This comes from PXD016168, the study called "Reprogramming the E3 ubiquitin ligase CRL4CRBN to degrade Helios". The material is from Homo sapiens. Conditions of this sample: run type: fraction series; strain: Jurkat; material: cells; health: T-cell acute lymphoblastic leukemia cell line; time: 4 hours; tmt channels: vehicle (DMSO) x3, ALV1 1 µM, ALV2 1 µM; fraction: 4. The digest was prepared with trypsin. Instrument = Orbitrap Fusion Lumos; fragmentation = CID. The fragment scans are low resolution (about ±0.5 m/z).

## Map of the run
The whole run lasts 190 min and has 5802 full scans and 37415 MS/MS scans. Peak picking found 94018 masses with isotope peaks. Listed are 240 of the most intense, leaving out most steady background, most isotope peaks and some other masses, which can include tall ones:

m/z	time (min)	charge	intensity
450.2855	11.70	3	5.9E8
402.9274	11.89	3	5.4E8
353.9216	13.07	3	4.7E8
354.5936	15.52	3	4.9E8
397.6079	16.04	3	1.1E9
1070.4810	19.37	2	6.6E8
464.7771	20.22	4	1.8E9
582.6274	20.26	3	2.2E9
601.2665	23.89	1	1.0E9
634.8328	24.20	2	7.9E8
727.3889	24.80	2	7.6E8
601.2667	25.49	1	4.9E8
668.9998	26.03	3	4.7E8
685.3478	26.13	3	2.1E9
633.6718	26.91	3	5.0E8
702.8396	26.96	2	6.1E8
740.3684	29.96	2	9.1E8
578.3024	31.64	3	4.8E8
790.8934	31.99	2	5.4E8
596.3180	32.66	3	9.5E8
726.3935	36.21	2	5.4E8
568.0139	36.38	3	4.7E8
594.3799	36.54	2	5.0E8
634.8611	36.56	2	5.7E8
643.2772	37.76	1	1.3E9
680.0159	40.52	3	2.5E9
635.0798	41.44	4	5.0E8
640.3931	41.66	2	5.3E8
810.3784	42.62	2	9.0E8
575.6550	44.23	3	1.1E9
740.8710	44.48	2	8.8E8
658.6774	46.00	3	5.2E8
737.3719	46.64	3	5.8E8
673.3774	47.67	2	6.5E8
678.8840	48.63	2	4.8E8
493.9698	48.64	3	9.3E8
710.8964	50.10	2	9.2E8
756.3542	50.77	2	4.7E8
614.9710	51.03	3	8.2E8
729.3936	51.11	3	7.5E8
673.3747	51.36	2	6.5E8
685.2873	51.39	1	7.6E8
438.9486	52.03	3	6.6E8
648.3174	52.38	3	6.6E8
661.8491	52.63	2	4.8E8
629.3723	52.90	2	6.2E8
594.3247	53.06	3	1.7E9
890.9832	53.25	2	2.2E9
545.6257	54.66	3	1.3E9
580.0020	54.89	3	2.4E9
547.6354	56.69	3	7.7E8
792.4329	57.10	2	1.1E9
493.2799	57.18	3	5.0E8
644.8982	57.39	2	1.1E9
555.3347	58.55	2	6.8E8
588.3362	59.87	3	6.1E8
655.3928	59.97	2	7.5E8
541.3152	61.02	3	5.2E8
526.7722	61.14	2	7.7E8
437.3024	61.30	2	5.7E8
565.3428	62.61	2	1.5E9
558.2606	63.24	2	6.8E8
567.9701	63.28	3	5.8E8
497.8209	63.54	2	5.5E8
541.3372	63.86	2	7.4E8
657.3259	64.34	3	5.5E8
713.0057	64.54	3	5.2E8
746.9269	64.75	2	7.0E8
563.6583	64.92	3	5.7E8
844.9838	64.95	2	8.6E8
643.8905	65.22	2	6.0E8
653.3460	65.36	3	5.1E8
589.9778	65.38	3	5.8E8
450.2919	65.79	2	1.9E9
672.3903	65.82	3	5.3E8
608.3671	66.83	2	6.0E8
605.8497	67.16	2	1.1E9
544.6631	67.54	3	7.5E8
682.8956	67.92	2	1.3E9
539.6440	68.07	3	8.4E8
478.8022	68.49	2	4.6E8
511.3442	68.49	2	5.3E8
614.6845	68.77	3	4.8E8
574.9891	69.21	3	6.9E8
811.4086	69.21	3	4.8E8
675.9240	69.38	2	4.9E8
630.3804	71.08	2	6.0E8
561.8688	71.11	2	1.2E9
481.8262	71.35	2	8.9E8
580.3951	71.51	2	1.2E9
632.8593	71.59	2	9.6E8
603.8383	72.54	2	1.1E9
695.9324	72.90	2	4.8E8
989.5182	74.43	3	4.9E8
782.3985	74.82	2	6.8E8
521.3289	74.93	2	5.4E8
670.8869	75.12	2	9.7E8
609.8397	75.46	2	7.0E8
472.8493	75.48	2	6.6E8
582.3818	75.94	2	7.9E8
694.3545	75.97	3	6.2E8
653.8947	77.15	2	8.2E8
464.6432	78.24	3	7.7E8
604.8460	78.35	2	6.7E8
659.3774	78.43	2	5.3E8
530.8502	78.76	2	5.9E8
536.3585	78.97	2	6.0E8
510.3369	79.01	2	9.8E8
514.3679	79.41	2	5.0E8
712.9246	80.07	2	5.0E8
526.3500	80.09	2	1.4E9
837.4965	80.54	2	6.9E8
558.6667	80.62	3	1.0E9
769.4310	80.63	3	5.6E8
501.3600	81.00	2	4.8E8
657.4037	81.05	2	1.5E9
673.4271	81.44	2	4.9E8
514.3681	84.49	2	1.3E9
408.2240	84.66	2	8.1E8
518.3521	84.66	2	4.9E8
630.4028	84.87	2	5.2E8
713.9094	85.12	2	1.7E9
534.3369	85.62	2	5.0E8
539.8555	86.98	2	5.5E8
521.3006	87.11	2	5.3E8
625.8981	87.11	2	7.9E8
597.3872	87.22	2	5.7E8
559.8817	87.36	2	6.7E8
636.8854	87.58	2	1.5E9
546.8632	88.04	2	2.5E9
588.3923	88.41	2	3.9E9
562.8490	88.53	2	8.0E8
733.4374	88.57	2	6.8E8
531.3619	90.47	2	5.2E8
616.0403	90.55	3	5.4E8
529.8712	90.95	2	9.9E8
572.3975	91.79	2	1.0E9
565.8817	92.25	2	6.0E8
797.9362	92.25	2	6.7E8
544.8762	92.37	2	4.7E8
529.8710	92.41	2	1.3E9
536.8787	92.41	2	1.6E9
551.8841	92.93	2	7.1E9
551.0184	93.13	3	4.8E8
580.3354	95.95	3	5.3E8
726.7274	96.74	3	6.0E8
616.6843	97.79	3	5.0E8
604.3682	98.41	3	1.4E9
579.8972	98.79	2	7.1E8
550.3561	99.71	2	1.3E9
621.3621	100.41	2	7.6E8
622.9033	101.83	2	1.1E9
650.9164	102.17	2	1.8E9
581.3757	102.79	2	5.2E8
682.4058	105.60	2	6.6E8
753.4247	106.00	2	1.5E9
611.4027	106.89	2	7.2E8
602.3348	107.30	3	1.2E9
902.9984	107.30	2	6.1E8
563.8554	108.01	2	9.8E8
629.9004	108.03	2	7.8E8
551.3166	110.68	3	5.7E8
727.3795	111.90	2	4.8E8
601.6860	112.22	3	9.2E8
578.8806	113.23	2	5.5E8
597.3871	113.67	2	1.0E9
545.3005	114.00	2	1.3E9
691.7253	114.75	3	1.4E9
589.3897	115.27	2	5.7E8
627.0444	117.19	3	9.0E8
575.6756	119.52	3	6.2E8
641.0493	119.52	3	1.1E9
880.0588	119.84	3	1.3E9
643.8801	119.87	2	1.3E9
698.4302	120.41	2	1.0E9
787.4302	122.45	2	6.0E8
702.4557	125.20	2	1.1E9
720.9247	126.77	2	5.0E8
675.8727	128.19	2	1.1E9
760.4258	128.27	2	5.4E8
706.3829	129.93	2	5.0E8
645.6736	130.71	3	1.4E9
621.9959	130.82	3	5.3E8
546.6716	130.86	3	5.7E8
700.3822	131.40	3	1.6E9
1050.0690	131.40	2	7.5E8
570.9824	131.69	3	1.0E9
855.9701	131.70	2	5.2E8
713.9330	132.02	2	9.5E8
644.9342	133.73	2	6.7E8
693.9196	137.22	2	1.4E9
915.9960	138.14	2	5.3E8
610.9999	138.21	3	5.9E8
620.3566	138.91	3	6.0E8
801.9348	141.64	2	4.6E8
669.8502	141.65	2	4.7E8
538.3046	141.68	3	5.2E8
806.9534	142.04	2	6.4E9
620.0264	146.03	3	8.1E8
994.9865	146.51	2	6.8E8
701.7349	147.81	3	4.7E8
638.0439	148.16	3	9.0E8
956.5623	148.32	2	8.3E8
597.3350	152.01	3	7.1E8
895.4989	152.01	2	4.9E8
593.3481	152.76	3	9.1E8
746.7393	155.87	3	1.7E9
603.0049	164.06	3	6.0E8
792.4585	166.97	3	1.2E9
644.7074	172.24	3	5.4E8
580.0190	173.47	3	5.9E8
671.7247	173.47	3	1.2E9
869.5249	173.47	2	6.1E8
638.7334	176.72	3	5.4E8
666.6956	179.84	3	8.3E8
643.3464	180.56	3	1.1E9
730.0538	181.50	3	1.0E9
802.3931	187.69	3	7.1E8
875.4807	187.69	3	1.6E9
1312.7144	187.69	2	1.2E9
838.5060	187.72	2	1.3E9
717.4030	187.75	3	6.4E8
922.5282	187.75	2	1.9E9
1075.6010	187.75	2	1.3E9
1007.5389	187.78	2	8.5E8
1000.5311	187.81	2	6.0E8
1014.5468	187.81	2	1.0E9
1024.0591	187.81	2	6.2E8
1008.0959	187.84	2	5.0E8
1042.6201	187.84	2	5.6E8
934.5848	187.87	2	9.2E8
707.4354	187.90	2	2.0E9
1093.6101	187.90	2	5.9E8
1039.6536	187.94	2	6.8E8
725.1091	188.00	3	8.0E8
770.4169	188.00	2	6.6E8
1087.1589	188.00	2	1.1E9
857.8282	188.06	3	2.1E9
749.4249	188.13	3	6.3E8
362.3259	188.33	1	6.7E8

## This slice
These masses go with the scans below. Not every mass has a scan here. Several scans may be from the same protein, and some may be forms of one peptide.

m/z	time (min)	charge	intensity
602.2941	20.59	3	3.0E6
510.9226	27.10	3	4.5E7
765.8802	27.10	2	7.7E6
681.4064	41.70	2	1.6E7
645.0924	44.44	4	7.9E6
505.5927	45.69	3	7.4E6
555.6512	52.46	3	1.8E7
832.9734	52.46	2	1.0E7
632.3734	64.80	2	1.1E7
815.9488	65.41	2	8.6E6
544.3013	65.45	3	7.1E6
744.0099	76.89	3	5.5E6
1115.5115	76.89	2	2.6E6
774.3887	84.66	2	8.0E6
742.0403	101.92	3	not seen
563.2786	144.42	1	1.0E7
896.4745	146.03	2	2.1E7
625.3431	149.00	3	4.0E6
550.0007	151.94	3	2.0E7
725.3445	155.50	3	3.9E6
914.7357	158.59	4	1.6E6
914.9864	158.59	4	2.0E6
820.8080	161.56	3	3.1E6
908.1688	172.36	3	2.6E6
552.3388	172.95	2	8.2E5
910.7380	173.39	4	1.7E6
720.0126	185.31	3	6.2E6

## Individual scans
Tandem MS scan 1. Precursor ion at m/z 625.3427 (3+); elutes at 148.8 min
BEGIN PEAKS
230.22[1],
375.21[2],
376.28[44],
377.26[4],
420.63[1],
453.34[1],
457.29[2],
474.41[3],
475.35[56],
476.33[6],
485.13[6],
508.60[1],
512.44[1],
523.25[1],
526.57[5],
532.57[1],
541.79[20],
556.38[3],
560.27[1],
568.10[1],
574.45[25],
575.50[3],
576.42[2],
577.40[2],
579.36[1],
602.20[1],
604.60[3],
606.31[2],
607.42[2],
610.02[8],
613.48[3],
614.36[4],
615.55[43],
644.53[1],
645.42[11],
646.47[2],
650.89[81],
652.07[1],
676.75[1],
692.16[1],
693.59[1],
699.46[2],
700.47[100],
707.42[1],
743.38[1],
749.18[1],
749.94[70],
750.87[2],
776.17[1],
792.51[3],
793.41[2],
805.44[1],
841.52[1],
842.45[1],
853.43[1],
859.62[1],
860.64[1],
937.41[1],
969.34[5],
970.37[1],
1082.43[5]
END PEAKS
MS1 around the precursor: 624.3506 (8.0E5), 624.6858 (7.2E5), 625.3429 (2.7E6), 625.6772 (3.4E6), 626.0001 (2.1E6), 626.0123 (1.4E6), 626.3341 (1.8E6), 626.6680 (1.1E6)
Match: (tmt)-YDNM(ox)AELFAVVK(tmt)
Confidence: 0.99
Other candidates: n/a
Annotated peaks: y1+ at 376.28, y1+ isotope at 377.26, y2-H2O+ at 457.29, y2+ at 475.35, b6++ at 485.13, b7++ at 541.79, y3-H2O+ at 556.38, y3+ at 574.45, y3+ isotope at 575.50, b8++ at 615.55, y4+ at 645.42, y4+ isotope at 646.47, b9++ at 650.89, b10++ at 700.47, b11++ at 749.94, y5+ at 792.51, y5+ isotope at 793.41, b6+ at 969.34, b6+ isotope at 970.37, b7+ at 1082.43

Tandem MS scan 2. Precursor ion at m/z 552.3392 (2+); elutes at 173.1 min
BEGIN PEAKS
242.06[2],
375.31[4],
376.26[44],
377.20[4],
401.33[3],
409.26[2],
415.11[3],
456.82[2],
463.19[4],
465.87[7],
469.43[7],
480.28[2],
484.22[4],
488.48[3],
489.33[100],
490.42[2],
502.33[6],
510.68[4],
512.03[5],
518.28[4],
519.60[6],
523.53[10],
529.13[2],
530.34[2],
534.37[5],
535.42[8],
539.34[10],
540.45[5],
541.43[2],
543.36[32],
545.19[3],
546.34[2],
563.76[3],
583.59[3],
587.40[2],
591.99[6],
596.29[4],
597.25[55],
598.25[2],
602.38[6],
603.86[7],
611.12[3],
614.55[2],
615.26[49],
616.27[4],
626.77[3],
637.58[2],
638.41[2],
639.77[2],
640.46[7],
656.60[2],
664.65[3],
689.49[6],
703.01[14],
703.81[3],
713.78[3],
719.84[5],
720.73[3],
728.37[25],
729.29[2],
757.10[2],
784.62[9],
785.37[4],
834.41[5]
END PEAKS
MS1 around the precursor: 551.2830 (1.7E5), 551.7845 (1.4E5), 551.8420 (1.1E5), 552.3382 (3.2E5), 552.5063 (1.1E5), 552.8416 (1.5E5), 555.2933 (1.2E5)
Match: (ac)-MLQSIIK(tmt)
Confidence: 0.50
Other candidates: (ac)-MLQSLLK(tmt) - 0.50
Annotated peaks for the leading candidate: y1+ at 376.26, y1+ isotope at 377.20, b3+ at 415.11, b4-H2O+ at 484.22, y2+ at 489.33, y2+ isotope at 490.42, b4+ at 502.33, parent-H2O++ at 543.36, b5-H2O+ at 597.25, y3+ at 602.38, b5+ at 615.26, b5+ isotope at 616.27, y4+ at 689.49, b6+ at 728.37, b6+ isotope at 729.29

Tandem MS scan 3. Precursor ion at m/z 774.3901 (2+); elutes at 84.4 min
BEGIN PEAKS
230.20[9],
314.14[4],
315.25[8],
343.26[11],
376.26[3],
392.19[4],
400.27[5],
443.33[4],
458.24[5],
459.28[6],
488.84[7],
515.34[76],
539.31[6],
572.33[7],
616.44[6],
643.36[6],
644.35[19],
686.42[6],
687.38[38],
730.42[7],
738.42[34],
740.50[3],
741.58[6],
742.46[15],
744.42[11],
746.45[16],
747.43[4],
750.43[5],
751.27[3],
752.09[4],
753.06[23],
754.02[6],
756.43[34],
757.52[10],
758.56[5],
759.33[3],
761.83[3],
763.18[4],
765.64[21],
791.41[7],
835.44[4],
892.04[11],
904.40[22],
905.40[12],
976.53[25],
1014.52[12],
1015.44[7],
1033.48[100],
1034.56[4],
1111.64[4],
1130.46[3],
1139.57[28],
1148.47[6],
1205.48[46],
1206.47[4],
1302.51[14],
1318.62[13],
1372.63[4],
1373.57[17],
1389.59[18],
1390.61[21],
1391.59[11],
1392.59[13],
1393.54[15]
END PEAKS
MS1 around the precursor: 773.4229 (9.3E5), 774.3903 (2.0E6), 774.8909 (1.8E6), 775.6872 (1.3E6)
Match: (tmt)-IGDEFNAYYAR
Confidence: 0.99
Other candidates: n/a
Annotated peaks: a1+ at 315.25, b1+ at 343.26, y3-NH3+ at 392.19, b2+ at 400.27, b3+ at 515.34, y4+ at 572.33, a4+ at 616.44, y5+ at 643.36, b4+ at 644.35, parent-H2O++ at 765.64, b5+ at 791.41, y7+ at 904.40, b7+ at 976.53, y8+ at 1033.48, y8+ isotope at 1034.56, a8+ at 1111.64, y9-H2O+ at 1130.46, b8+ at 1139.57, y9+ at 1148.47, y10+ at 1205.48, y10+ isotope at 1206.47, b9+ at 1302.51, b10+ at 1373.57

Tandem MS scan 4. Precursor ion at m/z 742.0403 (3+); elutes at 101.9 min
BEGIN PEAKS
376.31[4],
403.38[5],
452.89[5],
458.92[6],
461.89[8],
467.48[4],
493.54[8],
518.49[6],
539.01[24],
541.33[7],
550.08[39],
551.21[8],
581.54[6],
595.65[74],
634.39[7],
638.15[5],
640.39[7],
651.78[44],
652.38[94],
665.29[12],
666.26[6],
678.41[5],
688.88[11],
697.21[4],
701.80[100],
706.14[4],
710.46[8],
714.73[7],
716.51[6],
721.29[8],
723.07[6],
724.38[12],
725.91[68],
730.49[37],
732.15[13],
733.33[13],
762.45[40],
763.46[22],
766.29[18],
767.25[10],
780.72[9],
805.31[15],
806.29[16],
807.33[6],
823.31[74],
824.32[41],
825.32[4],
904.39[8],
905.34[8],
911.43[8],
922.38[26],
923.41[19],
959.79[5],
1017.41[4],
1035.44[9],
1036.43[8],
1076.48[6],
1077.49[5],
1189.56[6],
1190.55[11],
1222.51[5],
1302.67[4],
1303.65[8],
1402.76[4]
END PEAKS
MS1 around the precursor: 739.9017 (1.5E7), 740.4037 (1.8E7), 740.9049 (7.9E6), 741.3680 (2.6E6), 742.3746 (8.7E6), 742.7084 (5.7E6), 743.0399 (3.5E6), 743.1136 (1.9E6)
Match: (tmt)-YLQQPGC(cam)LLVGTNM(ox)DNR
Confidence: 0.99
Other candidates: n/a
Annotated peaks: y8++ at 461.89, y9++ at 518.49, b7++ at 539.01, b8++ at 595.65, b3+ at 634.39, b9++ at 651.78, y5+ at 665.29, y5+ isotope at 666.26, b10++ at 701.80, y13++ at 732.15, b4+ at 762.45, b4+ isotope at 763.46, y6+ at 766.29, y6+ isotope at 767.25, b12++ at 780.72, y7-H2O+ at 805.31, y7-NH3+ at 806.29, y7-NH3+ isotope at 807.33, y7+ at 823.31, y7+ isotope at 824.32, y8-H2O+ at 904.39, b14++ at 911.43, y8+ at 922.38, y8+ isotope at 923.41, y9-H2O+ at 1017.41, y9+ at 1035.44, y9+ isotope at 1036.43, b7+ at 1076.48, b7+ isotope at 1077.49, b8+ at 1189.56, b9+ at 1302.67

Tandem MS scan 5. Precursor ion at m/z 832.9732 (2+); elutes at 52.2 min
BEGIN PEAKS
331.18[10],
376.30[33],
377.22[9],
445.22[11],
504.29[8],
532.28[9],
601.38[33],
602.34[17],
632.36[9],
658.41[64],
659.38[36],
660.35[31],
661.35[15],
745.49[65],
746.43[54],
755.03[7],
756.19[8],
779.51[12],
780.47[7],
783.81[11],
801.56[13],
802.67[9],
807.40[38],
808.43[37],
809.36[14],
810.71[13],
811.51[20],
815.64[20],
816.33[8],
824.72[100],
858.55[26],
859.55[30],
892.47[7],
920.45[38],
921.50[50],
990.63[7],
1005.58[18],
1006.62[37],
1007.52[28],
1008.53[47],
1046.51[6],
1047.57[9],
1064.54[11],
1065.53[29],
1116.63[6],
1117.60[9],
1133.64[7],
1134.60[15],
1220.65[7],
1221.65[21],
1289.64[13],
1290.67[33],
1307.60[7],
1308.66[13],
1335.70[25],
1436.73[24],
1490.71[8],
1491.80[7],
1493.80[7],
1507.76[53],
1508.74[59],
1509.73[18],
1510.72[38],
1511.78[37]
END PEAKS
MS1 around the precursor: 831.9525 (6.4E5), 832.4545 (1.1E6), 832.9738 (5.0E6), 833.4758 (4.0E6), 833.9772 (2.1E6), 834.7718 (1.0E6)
Match: (tmt)-TNSQFLSGPQK(tmt)
Confidence: 0.99
Other candidates: n/a
Annotated peaks: b1+ at 331.18, y1+ at 376.30, y1+ isotope at 377.22, b2+ at 445.22, y2+ or a3+ at 504.29, b3+ at 532.28, y3+ at 601.38, y3+ isotope at 602.34, a4+ at 632.36, y4+ at 658.41, y4+ isotope at 659.38, y5+ at 745.49, b5+ at 807.40, y6+ at 858.55, a6+ at 892.47, b6+ at 920.45, b7-NH3+ at 990.63, y7+ at 1005.58, b8-H2O+ at 1046.51, b8-NH3+ at 1047.57, b8+ at 1064.54, y8-NH3+ at 1116.63, y9+ at 1220.65, b10+ at 1289.64

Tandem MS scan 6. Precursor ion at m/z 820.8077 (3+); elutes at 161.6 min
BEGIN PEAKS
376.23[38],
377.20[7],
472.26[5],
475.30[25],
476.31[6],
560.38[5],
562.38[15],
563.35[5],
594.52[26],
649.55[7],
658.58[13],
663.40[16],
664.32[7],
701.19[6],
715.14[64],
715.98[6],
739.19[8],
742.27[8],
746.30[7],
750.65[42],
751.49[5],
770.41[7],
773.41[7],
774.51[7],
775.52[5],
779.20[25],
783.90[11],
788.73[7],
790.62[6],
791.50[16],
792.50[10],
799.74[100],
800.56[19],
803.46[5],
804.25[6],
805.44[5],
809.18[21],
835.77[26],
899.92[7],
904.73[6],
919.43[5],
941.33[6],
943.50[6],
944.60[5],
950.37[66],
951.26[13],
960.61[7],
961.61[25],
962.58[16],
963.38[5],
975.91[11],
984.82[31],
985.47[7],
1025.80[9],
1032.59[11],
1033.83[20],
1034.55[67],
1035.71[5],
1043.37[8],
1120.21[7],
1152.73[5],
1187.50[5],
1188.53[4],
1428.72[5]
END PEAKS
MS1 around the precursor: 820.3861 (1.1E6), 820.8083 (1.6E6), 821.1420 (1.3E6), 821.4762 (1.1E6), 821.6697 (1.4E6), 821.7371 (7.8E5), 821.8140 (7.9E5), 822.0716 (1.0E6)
Match: (tmt)-SADTAATLNLQIAGLQTSVK(tmt)
Confidence: 0.99
Other candidates: n/a
Annotated peaks: y1+ at 376.23, y1+ isotope at 377.20, y2+ at 475.30, y2+ isotope at 476.31, y3+ at 562.38, y3+ isotope at 563.35, b10++ at 594.52, b11++ at 658.58, y4+ at 663.40, y4+ isotope at 664.32, b12++ at 715.14, b6+ at 746.30, b13++ at 750.65, y5-H2O+ at 773.41, b14++ at 779.20, y5+ at 791.50, y5+ isotope at 792.50, b15++ at 835.77, b17++ at 950.37, b8+ at 960.61, y7+ at 961.61, y7+ isotope at 962.58, b18-H2O++ at 984.82, y8+ at 1032.59, b19-H2O++ at 1034.55, b10+ at 1187.50, b10+ isotope at 1188.53, b12+ at 1428.72

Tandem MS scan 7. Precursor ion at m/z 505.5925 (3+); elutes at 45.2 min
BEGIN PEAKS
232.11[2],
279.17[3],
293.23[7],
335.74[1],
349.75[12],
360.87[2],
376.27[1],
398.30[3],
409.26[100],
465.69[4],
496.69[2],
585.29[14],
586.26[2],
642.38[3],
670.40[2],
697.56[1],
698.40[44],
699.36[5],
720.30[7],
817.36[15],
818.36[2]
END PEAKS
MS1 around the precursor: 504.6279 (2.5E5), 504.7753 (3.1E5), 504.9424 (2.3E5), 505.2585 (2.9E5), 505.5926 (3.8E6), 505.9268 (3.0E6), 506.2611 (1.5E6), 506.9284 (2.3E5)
Match: (tmt)-MSHLPPDFEGR
Confidence: 0.99
Other candidates: n/a
Annotated peaks: y2+ at 232.11, b3++ at 293.23, b4++ at 349.75, b5++ at 398.30, y7++ at 409.26, y8++ at 465.69, b3+ at 585.29, b3+ isotope at 586.26, b9++ at 642.38, b4+ at 698.40, b4+ isotope at 699.36, y6+ at 720.30, y7+ at 817.36, y7+ isotope at 818.36

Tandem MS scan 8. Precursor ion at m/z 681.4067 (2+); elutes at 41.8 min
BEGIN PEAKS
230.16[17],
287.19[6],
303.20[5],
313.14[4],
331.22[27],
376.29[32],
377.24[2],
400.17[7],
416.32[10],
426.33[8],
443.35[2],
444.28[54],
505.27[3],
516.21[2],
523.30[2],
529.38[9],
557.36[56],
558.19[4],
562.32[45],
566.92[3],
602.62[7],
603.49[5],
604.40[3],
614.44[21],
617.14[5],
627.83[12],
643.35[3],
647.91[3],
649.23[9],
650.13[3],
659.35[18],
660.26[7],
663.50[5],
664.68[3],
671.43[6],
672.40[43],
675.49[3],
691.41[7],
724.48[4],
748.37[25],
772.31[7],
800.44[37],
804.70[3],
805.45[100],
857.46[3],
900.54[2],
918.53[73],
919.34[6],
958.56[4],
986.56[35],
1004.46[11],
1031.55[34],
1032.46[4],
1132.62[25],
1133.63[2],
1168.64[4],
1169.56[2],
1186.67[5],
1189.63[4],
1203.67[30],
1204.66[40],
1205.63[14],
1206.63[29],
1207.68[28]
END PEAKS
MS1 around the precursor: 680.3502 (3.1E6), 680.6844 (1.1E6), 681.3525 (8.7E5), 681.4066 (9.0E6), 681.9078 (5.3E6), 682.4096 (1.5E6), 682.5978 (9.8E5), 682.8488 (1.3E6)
Match: (tmt)-TIIGGEGEK(tmt)
Confidence: 0.99
Other candidates: n/a
Annotated peaks: a1+ at 303.20, b1+ at 331.22, y1+ at 376.29, y1+ isotope at 377.24, a2+ at 416.32, b2-H2O+ at 426.33, b2+ at 444.28, y2+ at 505.27, a3+ at 529.38, b3+ at 557.36, b3+ isotope at 558.19, y3+ at 562.32, b4+ at 614.44, b5+ at 671.43, parent-H2O++ at 672.40, y4+ at 691.41, y5+ at 748.37, b6+ at 800.44, y6+ at 805.45, b7+ at 857.46, y7-H2O+ at 900.54, y7+ at 918.53, y7+ isotope at 919.34, a8+ at 958.56, b8+ at 986.56, y8+ at 1031.55, y8+ isotope at 1032.46

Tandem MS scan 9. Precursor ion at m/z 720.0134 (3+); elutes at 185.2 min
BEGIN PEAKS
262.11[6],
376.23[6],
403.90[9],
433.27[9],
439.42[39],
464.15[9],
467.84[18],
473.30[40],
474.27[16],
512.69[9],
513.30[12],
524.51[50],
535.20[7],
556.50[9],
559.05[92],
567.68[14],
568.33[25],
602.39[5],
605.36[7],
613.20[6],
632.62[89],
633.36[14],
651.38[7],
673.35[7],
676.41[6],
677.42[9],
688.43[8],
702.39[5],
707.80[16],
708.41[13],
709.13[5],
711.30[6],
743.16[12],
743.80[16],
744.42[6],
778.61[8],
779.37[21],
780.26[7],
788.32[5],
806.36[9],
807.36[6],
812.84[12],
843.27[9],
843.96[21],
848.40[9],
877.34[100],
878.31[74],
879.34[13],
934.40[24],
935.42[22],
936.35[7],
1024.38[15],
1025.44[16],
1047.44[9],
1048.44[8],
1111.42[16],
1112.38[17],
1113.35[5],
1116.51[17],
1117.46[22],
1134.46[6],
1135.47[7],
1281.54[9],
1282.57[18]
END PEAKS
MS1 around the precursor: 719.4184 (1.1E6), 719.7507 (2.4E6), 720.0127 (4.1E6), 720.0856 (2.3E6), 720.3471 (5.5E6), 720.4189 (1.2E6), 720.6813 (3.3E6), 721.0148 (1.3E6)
Match: (tmt)-WNFEQISFPNMASDSR
Confidence: 0.99
Other candidates: n/a
Annotated peaks: y2+ at 262.11, b4++ at 403.90, y8++ at 439.42, y4+ at 464.15, b5++ at 467.84, y9++ at 512.69, b6++ at 524.51, y5+ at 535.20, y10++ at 556.50, y11++ at 613.20, b8-H2O++ at 632.62, b4-H2O+ at 788.32, b4+ at 806.36, b11++ at 812.84, b12++ at 848.40, y8+ at 877.34, b5+ at 934.40, y9+ at 1024.38, b6+ at 1047.44, y10+ at 1111.42, b7-H2O+ at 1116.51, b7-NH3+ at 1117.46, b7+ at 1134.46, b8+ at 1281.54

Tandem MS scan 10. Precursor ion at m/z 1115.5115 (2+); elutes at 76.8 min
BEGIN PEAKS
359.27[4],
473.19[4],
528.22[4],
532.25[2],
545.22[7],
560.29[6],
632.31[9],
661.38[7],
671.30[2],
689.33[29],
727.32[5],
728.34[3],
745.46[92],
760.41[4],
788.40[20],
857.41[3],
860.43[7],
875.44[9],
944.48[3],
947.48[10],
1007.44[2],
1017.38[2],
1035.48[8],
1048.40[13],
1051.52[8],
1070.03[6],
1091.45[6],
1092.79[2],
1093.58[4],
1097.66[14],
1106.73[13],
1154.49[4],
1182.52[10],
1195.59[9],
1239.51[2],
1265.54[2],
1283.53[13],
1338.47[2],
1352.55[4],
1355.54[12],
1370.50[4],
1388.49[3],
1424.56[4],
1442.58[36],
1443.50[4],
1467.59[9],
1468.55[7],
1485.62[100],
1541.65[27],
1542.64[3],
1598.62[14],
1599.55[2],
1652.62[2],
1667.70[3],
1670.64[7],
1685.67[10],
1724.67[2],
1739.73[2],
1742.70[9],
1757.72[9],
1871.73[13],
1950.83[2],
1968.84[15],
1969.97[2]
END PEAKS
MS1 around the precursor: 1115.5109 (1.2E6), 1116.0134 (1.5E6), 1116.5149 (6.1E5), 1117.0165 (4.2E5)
Match: (tmt)-ENSEVSC(cam)FTSDLSGPESR
Confidence: 0.99
Other candidates: n/a
Annotated peaks: b1+ at 359.27, b2+ at 473.19, y5-NH3+ at 528.22, a3+ at 532.25, y5+ at 545.22, b3+ at 560.29, y6+ at 632.31, a4+ at 661.38, b4-H2O+ at 671.30, b4+ at 689.33, y7-H2O+ at 727.32, y7+ at 745.46, a5+ at 760.41, b5+ at 788.40, b6-H2O+ at 857.41, y8+ at 860.43, b6+ at 875.44, y9+ at 947.48, a7+ at 1007.44, b7-H2O+ at 1017.38, b7+ at 1035.48, y10+ at 1048.40, parent-H2O++ at 1106.73, a8+ at 1154.49, b8+ at 1182.52, y11+ at 1195.59, b9-H2O+ at 1265.54, b9+ at 1283.53, y12-NH3+ at 1338.47, b10-H2O+ at 1352.55, y12+ at 1355.54, b10+ at 1370.50, y13-H2O+ at 1424.56, y13+ at 1442.58, y13+ isotope at 1443.50, b11-H2O+ at 1467.59, b11+ at 1485.62, y14+ at 1541.65, y14+ isotope at 1542.64, b12+ at 1598.62, b12+ isotope at 1599.55, y15-H2O+ at 1652.62, b13-H2O+ at 1667.70, y15+ at 1670.64, b13+ at 1685.67, b14-H2O+ at 1724.67, y16-H2O+ at 1739.73, b14+ at 1742.70, y16+ at 1757.72, y17+ at 1871.73, b16-H2O+ at 1950.83, b16+ at 1968.84, b16+ isotope at 1969.97

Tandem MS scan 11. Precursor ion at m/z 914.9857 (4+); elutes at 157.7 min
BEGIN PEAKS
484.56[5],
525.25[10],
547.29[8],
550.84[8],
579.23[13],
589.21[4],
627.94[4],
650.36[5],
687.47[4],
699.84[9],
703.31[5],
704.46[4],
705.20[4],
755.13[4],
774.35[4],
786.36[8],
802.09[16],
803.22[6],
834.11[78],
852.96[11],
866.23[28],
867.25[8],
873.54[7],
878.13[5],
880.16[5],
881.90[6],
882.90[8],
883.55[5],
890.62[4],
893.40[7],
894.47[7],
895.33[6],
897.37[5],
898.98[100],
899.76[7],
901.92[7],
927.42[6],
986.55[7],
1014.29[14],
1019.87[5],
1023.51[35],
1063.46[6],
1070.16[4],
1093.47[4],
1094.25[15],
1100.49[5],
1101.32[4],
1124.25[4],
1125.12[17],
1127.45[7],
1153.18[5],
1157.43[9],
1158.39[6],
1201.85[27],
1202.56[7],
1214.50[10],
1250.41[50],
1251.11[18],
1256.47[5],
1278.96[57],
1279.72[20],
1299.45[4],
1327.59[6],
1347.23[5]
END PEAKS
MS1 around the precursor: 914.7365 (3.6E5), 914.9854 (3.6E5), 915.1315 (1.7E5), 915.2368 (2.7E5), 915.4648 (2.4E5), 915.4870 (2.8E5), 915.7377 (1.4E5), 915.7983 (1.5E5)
Match: (tmt)-M(ox)PDGGYPHGPPGPLGLLGVRPGMPPQPQGPAPLR with an M+1 precursor
Confidence: 0.90
Other candidates: n/a
Annotated peaks: b8++ at 550.84, b9++ or y11++ at 579.23, b3+ at 589.21, b5+ at 703.31, y25+++ or b23+++ at 834.11, y26+++ at 852.96, b6+ at 866.23, b6+ isotope at 867.25, y31+++ at 1023.51, b8+ at 1100.49, b8+ isotope at 1101.32, y22++ at 1125.12, y23++ at 1153.18, y11+ or b9+ at 1157.43, y24++ at 1201.85, y25++ or b23++ at 1250.41, y26++ at 1278.96, y13-H2O+ at 1327.59

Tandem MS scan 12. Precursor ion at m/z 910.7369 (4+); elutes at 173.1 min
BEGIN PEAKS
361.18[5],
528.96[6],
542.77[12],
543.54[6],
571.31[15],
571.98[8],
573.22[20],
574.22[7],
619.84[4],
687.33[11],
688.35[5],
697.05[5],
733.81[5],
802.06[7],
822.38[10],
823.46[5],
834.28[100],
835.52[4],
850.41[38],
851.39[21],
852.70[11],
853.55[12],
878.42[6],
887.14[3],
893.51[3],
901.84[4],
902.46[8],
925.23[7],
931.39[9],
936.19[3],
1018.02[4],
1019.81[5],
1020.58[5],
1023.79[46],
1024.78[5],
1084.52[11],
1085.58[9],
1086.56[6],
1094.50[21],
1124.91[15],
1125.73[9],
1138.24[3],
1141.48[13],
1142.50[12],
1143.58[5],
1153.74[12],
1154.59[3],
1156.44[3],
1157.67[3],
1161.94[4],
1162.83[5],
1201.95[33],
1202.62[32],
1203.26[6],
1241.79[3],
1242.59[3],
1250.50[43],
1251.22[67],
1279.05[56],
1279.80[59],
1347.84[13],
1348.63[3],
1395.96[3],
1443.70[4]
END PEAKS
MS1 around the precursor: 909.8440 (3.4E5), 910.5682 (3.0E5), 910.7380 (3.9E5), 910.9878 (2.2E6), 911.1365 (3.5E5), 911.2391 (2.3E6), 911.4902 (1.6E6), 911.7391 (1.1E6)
Match: (tmt)-MPDGGYPHGPPGPLGLLGVRPGMPPQPQGPAPLR
Confidence: 0.90
Other candidates: n/a
Annotated peaks: b1+ at 361.18, b8++ at 542.77, b9++ at 571.31, b3+ at 573.22, b3+ isotope at 574.22, b10++ at 619.84, b5+ at 687.33, b5+ isotope at 688.35, a6+ at 822.38, y25+++ at 834.28, b6+ at 850.41, b6+ isotope at 851.39, y20++ at 1019.81, b8+ at 1084.52, b8+ isotope at 1085.58, y22++ at 1124.91, b9+ at 1141.48, b9+ isotope at 1142.50, y11+ at 1157.67, y24++ at 1201.95, y25++ at 1250.50, y26++ at 1279.05, y28++ at 1395.96

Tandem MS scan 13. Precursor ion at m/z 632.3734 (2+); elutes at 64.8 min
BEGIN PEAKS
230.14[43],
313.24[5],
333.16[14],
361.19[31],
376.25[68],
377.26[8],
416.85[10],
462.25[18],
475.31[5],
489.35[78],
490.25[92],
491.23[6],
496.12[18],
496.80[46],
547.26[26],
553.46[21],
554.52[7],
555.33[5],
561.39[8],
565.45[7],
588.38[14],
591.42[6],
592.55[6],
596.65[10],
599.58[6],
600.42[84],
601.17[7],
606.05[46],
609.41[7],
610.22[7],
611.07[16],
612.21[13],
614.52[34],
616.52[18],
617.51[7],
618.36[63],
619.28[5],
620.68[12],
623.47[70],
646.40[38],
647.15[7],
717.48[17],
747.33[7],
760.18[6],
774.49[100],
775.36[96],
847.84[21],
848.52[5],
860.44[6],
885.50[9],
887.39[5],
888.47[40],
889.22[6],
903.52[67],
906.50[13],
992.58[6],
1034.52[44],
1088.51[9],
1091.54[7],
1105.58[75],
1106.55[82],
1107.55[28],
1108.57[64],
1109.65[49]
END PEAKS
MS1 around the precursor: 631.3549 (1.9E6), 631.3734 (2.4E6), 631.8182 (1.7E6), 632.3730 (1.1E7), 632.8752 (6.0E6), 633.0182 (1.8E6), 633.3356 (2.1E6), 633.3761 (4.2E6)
Match: (tmt)-MEGVELK(tmt)
Confidence: 0.99
Other candidates: n/a
Annotated peaks: a1+ at 333.16, b1+ at 361.19, y1+ at 376.25, y1+ isotope at 377.26, a2+ at 462.25, y2+ at 489.35, b2+ at 490.25, b2+ isotope at 491.23, b3+ at 547.26, y3+ at 618.36, y3+ isotope at 619.28, parent-H2O++ at 623.47, b4+ at 646.40, y4+ at 717.48, a5+ at 747.33, y5+ at 774.49, a6+ at 860.44, y6-H2O+ at 885.50, b6+ at 888.47, y6+ at 903.52

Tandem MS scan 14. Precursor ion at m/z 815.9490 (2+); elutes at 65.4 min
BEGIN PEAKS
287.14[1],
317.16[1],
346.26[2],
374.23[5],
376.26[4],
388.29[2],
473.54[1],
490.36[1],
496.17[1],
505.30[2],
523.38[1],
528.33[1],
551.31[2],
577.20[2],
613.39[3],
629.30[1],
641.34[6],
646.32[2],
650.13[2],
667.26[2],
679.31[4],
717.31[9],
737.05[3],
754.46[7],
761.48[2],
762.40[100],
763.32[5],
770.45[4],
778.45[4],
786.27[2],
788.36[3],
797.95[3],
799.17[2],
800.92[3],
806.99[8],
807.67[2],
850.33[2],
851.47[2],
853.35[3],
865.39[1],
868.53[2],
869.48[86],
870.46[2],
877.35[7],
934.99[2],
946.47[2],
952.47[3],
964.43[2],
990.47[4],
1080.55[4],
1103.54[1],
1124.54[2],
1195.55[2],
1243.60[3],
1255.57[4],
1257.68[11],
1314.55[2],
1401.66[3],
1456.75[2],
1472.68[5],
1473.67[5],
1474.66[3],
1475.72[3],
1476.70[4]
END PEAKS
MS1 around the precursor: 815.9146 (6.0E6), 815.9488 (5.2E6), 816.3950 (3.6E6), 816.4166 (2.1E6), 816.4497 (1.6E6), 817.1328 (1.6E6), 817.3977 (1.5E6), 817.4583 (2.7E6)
Match: (tmt)-GSPGLLDPC(cam)EK(tmt)
Confidence: 0.99
Other candidates: n/a
Annotated peaks: b1+ at 287.14, a2+ at 346.26, b2+ at 374.23, y1+ at 376.26, y2+ at 505.30, b4+ at 528.33, a5+ at 613.39, b5+ at 641.34, b6+ at 754.46, y4+ at 762.40, y4+ isotope at 763.32, parent-H2O++ at 806.99, b7+ at 869.48, b7+ isotope at 870.46, y5+ at 877.35, y6+ at 990.47, b10+ at 1255.57, y9+ at 1257.68

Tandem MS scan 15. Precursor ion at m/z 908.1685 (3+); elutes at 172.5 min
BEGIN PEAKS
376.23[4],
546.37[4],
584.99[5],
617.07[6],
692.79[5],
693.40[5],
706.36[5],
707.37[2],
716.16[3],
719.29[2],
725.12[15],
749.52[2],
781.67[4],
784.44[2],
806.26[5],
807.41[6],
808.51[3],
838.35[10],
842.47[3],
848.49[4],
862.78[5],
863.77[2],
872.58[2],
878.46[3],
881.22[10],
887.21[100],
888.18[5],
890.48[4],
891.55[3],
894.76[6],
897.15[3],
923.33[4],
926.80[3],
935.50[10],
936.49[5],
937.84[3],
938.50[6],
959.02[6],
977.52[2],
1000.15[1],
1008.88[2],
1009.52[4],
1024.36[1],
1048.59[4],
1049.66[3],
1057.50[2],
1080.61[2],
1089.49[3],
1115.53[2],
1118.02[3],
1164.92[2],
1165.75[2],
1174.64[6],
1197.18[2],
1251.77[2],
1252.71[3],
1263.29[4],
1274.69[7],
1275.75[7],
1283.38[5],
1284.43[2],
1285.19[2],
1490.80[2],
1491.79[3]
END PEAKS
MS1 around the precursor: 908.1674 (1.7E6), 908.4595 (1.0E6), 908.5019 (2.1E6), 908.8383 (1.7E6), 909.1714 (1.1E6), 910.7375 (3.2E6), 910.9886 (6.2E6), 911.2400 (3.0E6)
Match: (tmt)-TVM(ox)VGDRLDTDILLGATC(cam)GLK(tmt)
Confidence: 0.99
Other candidates: n/a
Annotated peaks: y1+ at 376.23, y3+ at 546.37, y4+ at 706.36, y4+ isotope at 707.37, b11++ at 725.12, y5+ at 807.41, y5+ isotope at 808.51, b13++ at 838.35, b6+ at 848.49, y6+ at 878.46, y7+ at 935.50, y7+ isotope at 936.49, y8+ at 1048.59, y8+ isotope at 1049.66, y10+ at 1274.69, y10+ isotope at 1275.75, y12+ at 1490.80

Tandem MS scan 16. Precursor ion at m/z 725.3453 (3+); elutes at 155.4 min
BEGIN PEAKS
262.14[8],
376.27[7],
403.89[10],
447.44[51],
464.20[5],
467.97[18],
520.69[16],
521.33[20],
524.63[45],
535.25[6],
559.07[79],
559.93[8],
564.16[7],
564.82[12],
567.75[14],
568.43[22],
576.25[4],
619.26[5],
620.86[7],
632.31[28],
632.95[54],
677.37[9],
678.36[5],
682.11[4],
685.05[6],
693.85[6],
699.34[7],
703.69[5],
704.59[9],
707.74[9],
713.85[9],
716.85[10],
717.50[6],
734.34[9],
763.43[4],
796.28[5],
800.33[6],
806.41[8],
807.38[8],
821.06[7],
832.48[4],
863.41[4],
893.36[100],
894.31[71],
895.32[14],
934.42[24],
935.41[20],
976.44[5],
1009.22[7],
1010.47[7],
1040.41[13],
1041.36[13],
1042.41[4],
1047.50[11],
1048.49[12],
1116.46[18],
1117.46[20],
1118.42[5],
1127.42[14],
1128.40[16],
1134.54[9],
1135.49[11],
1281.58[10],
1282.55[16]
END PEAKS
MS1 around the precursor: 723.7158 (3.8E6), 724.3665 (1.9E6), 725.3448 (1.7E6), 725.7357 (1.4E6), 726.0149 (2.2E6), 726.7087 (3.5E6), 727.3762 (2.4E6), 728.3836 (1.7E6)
Compared with scan 9, the neutral mass is about 16.00 Da heavier. The peaks in common include scan 9's b4++, b5+, b6+, b7+, b8+, y2+, y4+ and y5+. Shifted by that mass, divided by the ion's charge: scan 9's y8+ to 893.36, y8++ to 447.44, y9+ to 1040.41, y9++ to 520.69, y10+ to 1127.42.
Match: (tmt)-WNFEQISFPNM(ox)ASDSR
Confidence: 0.99
Other candidates: n/a
Annotated peaks: y2+ at 262.14, b4++ at 403.89, y8++ at 447.44, y4+ at 464.20, y9++ at 520.69, y5+ at 535.25, y10++ at 564.16, b7++ at 567.75, y11++ at 620.86, b8-H2O++ at 632.31, b3+ at 677.37, b3+ isotope at 678.36, y6+ at 682.11, y12++ at 685.05, y7+ at 796.28, b4+ at 806.41, y8+ at 893.36, y8+ isotope at 894.31, b5+ at 934.42, y9+ at 1040.41, b6+ at 1047.50, b7-H2O+ at 1116.46, b7-NH3+ at 1117.46, b7-NH3+ isotope at 1118.42, y10+ at 1127.42, b7+ at 1134.54, b8+ at 1281.58

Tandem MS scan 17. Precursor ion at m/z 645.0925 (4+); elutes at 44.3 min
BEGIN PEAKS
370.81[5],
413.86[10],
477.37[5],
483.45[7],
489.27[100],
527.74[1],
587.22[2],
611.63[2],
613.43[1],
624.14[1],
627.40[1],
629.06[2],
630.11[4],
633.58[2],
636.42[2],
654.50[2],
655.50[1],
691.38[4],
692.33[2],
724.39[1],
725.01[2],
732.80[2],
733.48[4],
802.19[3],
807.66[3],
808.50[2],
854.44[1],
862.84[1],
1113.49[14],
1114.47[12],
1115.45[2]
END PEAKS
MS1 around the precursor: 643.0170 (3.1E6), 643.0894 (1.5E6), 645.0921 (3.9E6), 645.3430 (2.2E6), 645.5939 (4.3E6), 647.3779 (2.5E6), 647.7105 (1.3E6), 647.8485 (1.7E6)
Match: (tmt)-FQGEYGSDPEERPPNLK(tmt)R
Confidence: 0.90
Other candidates: n/a
Annotated peaks: y10+++ at 489.27, b4+ at 691.38, y10++ at 732.80, b8+ at 1113.49, b8+ isotope at 1114.47

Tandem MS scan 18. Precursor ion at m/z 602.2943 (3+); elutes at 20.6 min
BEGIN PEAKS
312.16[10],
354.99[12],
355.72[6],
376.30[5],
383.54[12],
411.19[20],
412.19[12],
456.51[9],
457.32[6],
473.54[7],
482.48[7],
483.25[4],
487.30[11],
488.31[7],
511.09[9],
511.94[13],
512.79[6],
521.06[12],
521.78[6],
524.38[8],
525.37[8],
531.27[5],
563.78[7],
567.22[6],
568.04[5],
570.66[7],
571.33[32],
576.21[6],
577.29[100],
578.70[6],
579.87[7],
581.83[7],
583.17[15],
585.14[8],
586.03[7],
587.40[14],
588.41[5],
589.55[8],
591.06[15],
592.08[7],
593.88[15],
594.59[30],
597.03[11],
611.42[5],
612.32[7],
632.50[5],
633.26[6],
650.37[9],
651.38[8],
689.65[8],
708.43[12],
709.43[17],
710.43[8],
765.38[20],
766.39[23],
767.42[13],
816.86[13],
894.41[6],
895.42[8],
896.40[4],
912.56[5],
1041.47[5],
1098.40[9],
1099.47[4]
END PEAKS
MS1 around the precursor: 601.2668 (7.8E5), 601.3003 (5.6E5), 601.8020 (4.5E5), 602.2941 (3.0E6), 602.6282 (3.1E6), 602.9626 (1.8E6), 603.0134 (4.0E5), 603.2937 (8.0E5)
Match: unidentified

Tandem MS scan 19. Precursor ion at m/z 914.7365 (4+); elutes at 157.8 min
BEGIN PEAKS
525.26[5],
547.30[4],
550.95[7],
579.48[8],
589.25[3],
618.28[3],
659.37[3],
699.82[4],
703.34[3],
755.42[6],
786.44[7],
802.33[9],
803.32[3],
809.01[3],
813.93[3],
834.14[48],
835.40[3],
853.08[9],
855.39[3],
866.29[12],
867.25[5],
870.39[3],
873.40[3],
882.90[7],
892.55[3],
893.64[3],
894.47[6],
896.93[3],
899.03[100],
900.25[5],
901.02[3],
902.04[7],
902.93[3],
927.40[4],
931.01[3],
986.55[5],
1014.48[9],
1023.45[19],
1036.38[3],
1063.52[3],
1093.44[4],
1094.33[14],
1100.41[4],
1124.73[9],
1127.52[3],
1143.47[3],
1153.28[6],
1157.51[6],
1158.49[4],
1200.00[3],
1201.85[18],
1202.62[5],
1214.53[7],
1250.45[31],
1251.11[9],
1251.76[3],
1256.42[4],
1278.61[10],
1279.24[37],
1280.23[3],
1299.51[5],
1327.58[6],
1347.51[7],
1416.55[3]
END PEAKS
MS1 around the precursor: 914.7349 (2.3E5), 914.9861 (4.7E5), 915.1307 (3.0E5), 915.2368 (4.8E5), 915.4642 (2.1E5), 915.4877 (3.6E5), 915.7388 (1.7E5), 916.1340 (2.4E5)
Relative to scan 12, the neutral mass is about 16.00 Da heavier. Shared peaks include scan 12's y22++, y24++ and y26++. Shifted by that mass: that scan's b3+ to 589.25, b5+ to 703.34, b6+ to 866.29, b8+ to 1100.41.
Match: (tmt)-M(ox)PDGGYPHGPPGPLGLLGVRPGMPPQPQGPAPLR
Confidence: 0.90
Other candidates: n/a
Annotated peaks: b3+ at 589.25, b5+ at 703.34, y25+++ or b23+++ at 834.14, y8+ at 835.40, y26+++ at 853.08, b6+ at 866.29, b6+ isotope at 867.25, y31+++ at 1023.45, y33+++ at 1094.33, b8+ at 1100.41, y22++ at 1124.73, y23++ at 1153.28, y24++ at 1201.85, y25++ or b23++ at 1250.45, y26++ at 1278.61, y13-H2O+ at 1327.58

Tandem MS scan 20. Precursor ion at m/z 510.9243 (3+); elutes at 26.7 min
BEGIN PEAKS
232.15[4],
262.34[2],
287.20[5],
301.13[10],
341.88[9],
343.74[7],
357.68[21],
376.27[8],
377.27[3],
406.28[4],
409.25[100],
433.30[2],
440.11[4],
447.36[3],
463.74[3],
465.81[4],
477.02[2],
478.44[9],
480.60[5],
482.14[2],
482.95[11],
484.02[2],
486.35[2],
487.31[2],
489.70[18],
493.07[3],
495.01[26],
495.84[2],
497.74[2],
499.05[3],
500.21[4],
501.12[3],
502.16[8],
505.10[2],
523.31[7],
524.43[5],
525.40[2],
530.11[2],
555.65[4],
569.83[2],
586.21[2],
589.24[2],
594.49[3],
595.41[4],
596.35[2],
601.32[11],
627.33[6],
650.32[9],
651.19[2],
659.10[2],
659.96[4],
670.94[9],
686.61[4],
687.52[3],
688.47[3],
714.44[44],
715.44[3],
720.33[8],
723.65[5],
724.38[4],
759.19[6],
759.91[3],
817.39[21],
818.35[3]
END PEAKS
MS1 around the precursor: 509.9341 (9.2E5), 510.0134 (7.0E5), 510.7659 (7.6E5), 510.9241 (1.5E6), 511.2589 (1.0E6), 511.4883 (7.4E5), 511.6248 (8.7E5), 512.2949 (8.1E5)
Against scan 7, the neutral mass is about 16.00 Da heavier. Shared peaks include that scan's y2+, y6+, y7+, y7++ and y8++. Shifted by that mass, divided by the ion's charge: scan 7's b3+ to 601.32, b3++ to 301.13, b4+ to 714.44, b4++ to 357.68, b5++ to 406.28.
Match: (tmt)-M(ox)SHLPPDFEGR
Confidence: 0.95
Other candidates: n/a
Annotated peaks: y2+ at 232.15, b3++ at 301.13, b4++ at 357.68, b5++ at 406.28, y7++ at 409.25, y8++ at 465.81, b3+ at 601.32, b9++ at 650.32, b4+ at 714.44, b4+ isotope at 715.44, y6+ at 720.33, y7+ at 817.39, y7+ isotope at 818.35

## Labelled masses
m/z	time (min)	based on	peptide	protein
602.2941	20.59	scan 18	no label	-
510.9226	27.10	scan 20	(tmt)-M(ox)SHLPPDFEGR	VPS28
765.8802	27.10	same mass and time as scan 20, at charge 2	(tmt)-M(ox)SHLPPDFEGR	VPS28
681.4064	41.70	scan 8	(tmt)-TIIGGEGEK(tmt)	UTP25
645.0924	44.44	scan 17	(tmt)-FQGEYGSDPEERPPNLK(tmt)R	UTP25
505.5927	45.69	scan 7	(tmt)-MSHLPPDFEGR	VPS28
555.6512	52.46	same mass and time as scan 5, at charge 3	(tmt)-TNSQFLSGPQK(tmt)	UTP25
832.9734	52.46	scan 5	(tmt)-TNSQFLSGPQK(tmt)	UTP25
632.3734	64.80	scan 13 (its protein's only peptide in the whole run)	(tmt)-MEGVELK(tmt)	BNIP2 (rests on one peptide)
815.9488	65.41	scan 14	(tmt)-GSPGLLDPC(cam)EK(tmt)	ZFR
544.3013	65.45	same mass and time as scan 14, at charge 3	(tmt)-GSPGLLDPC(cam)EK(tmt)	ZFR
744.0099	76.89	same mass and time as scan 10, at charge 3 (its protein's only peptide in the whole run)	(tmt)-ENSEVSC(cam)FTSDLSGPESR	PRR14L (rests on one peptide)
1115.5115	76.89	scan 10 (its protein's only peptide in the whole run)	(tmt)-ENSEVSC(cam)FTSDLSGPESR	PRR14L (rests on one peptide)
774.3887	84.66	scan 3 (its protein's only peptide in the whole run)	(tmt)-IGDEFNAYYAR	BCL2L11 (rests on one peptide)
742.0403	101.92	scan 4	(tmt)-YLQQPGC(cam)LLVGTNM(ox)DNR	PGP
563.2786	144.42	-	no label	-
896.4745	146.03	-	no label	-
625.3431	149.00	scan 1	(tmt)-YDNM(ox)AELFAVVK(tmt)	VPS28
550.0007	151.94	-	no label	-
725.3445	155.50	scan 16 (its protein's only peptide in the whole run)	(tmt)-WNFEQISFPNM(ox)ASDSR	TSEN54 (rests on one peptide)
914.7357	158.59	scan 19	(tmt)-M(ox)PDGGYPHGPPGPLGLLGVRPGMPPQPQGPAPLR	ZFR
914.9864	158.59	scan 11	(tmt)-M(ox)PDGGYPHGPPGPLGLLGVRPGMPPQPQGPAPLR with an M+1 precursor	ZFR
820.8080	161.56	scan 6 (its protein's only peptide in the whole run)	(tmt)-SADTAATLNLQIAGLQTSVK(tmt)	CEP72 (rests on one peptide)
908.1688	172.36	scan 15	(tmt)-TVM(ox)VGDRLDTDILLGATC(cam)GLK(tmt)	PGP
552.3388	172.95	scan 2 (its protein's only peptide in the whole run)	(ac)-MLQSIIK(tmt) (I or L uncertain)	ATP5MJ (or a close relative) (rests on one peptide)
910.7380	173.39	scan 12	(tmt)-MPDGGYPHGPPGPLGLLGVRPGMPPQPQGPAPLR	ZFR
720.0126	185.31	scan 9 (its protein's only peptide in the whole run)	(tmt)-WNFEQISFPNMASDSR	TSEN54 (rests on one peptide)

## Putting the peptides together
- Scans 1, 7 and 20: 2 peptides of Vacuolar protein sorting-associated protein 28 homolog (VPS28, Q9UK41). These scans cover residues 36-47 and 167-177 of its 221 residues.
- Scans 4 and 15: 2 peptides of Glycerol-3-phosphate phosphatase (PGP, A6NDG6). These scans cover residues 187-203 and 255-275 of its 321 residues.
- Scans 5, 8 and 17: 3 peptides of U3 small nucleolar RNA-associated protein 25 homolog (UTP25, Q68CQ4). These scans cover residues 260-270, 392-409 and 457-465 of its 756 residues.
- Scans 11, 12, 14 and 19: 2 peptides of Zinc finger RNA-binding protein (ZFR, Q96KR1). These scans cover residues 684-717 and 983-993 of its 1074 residues.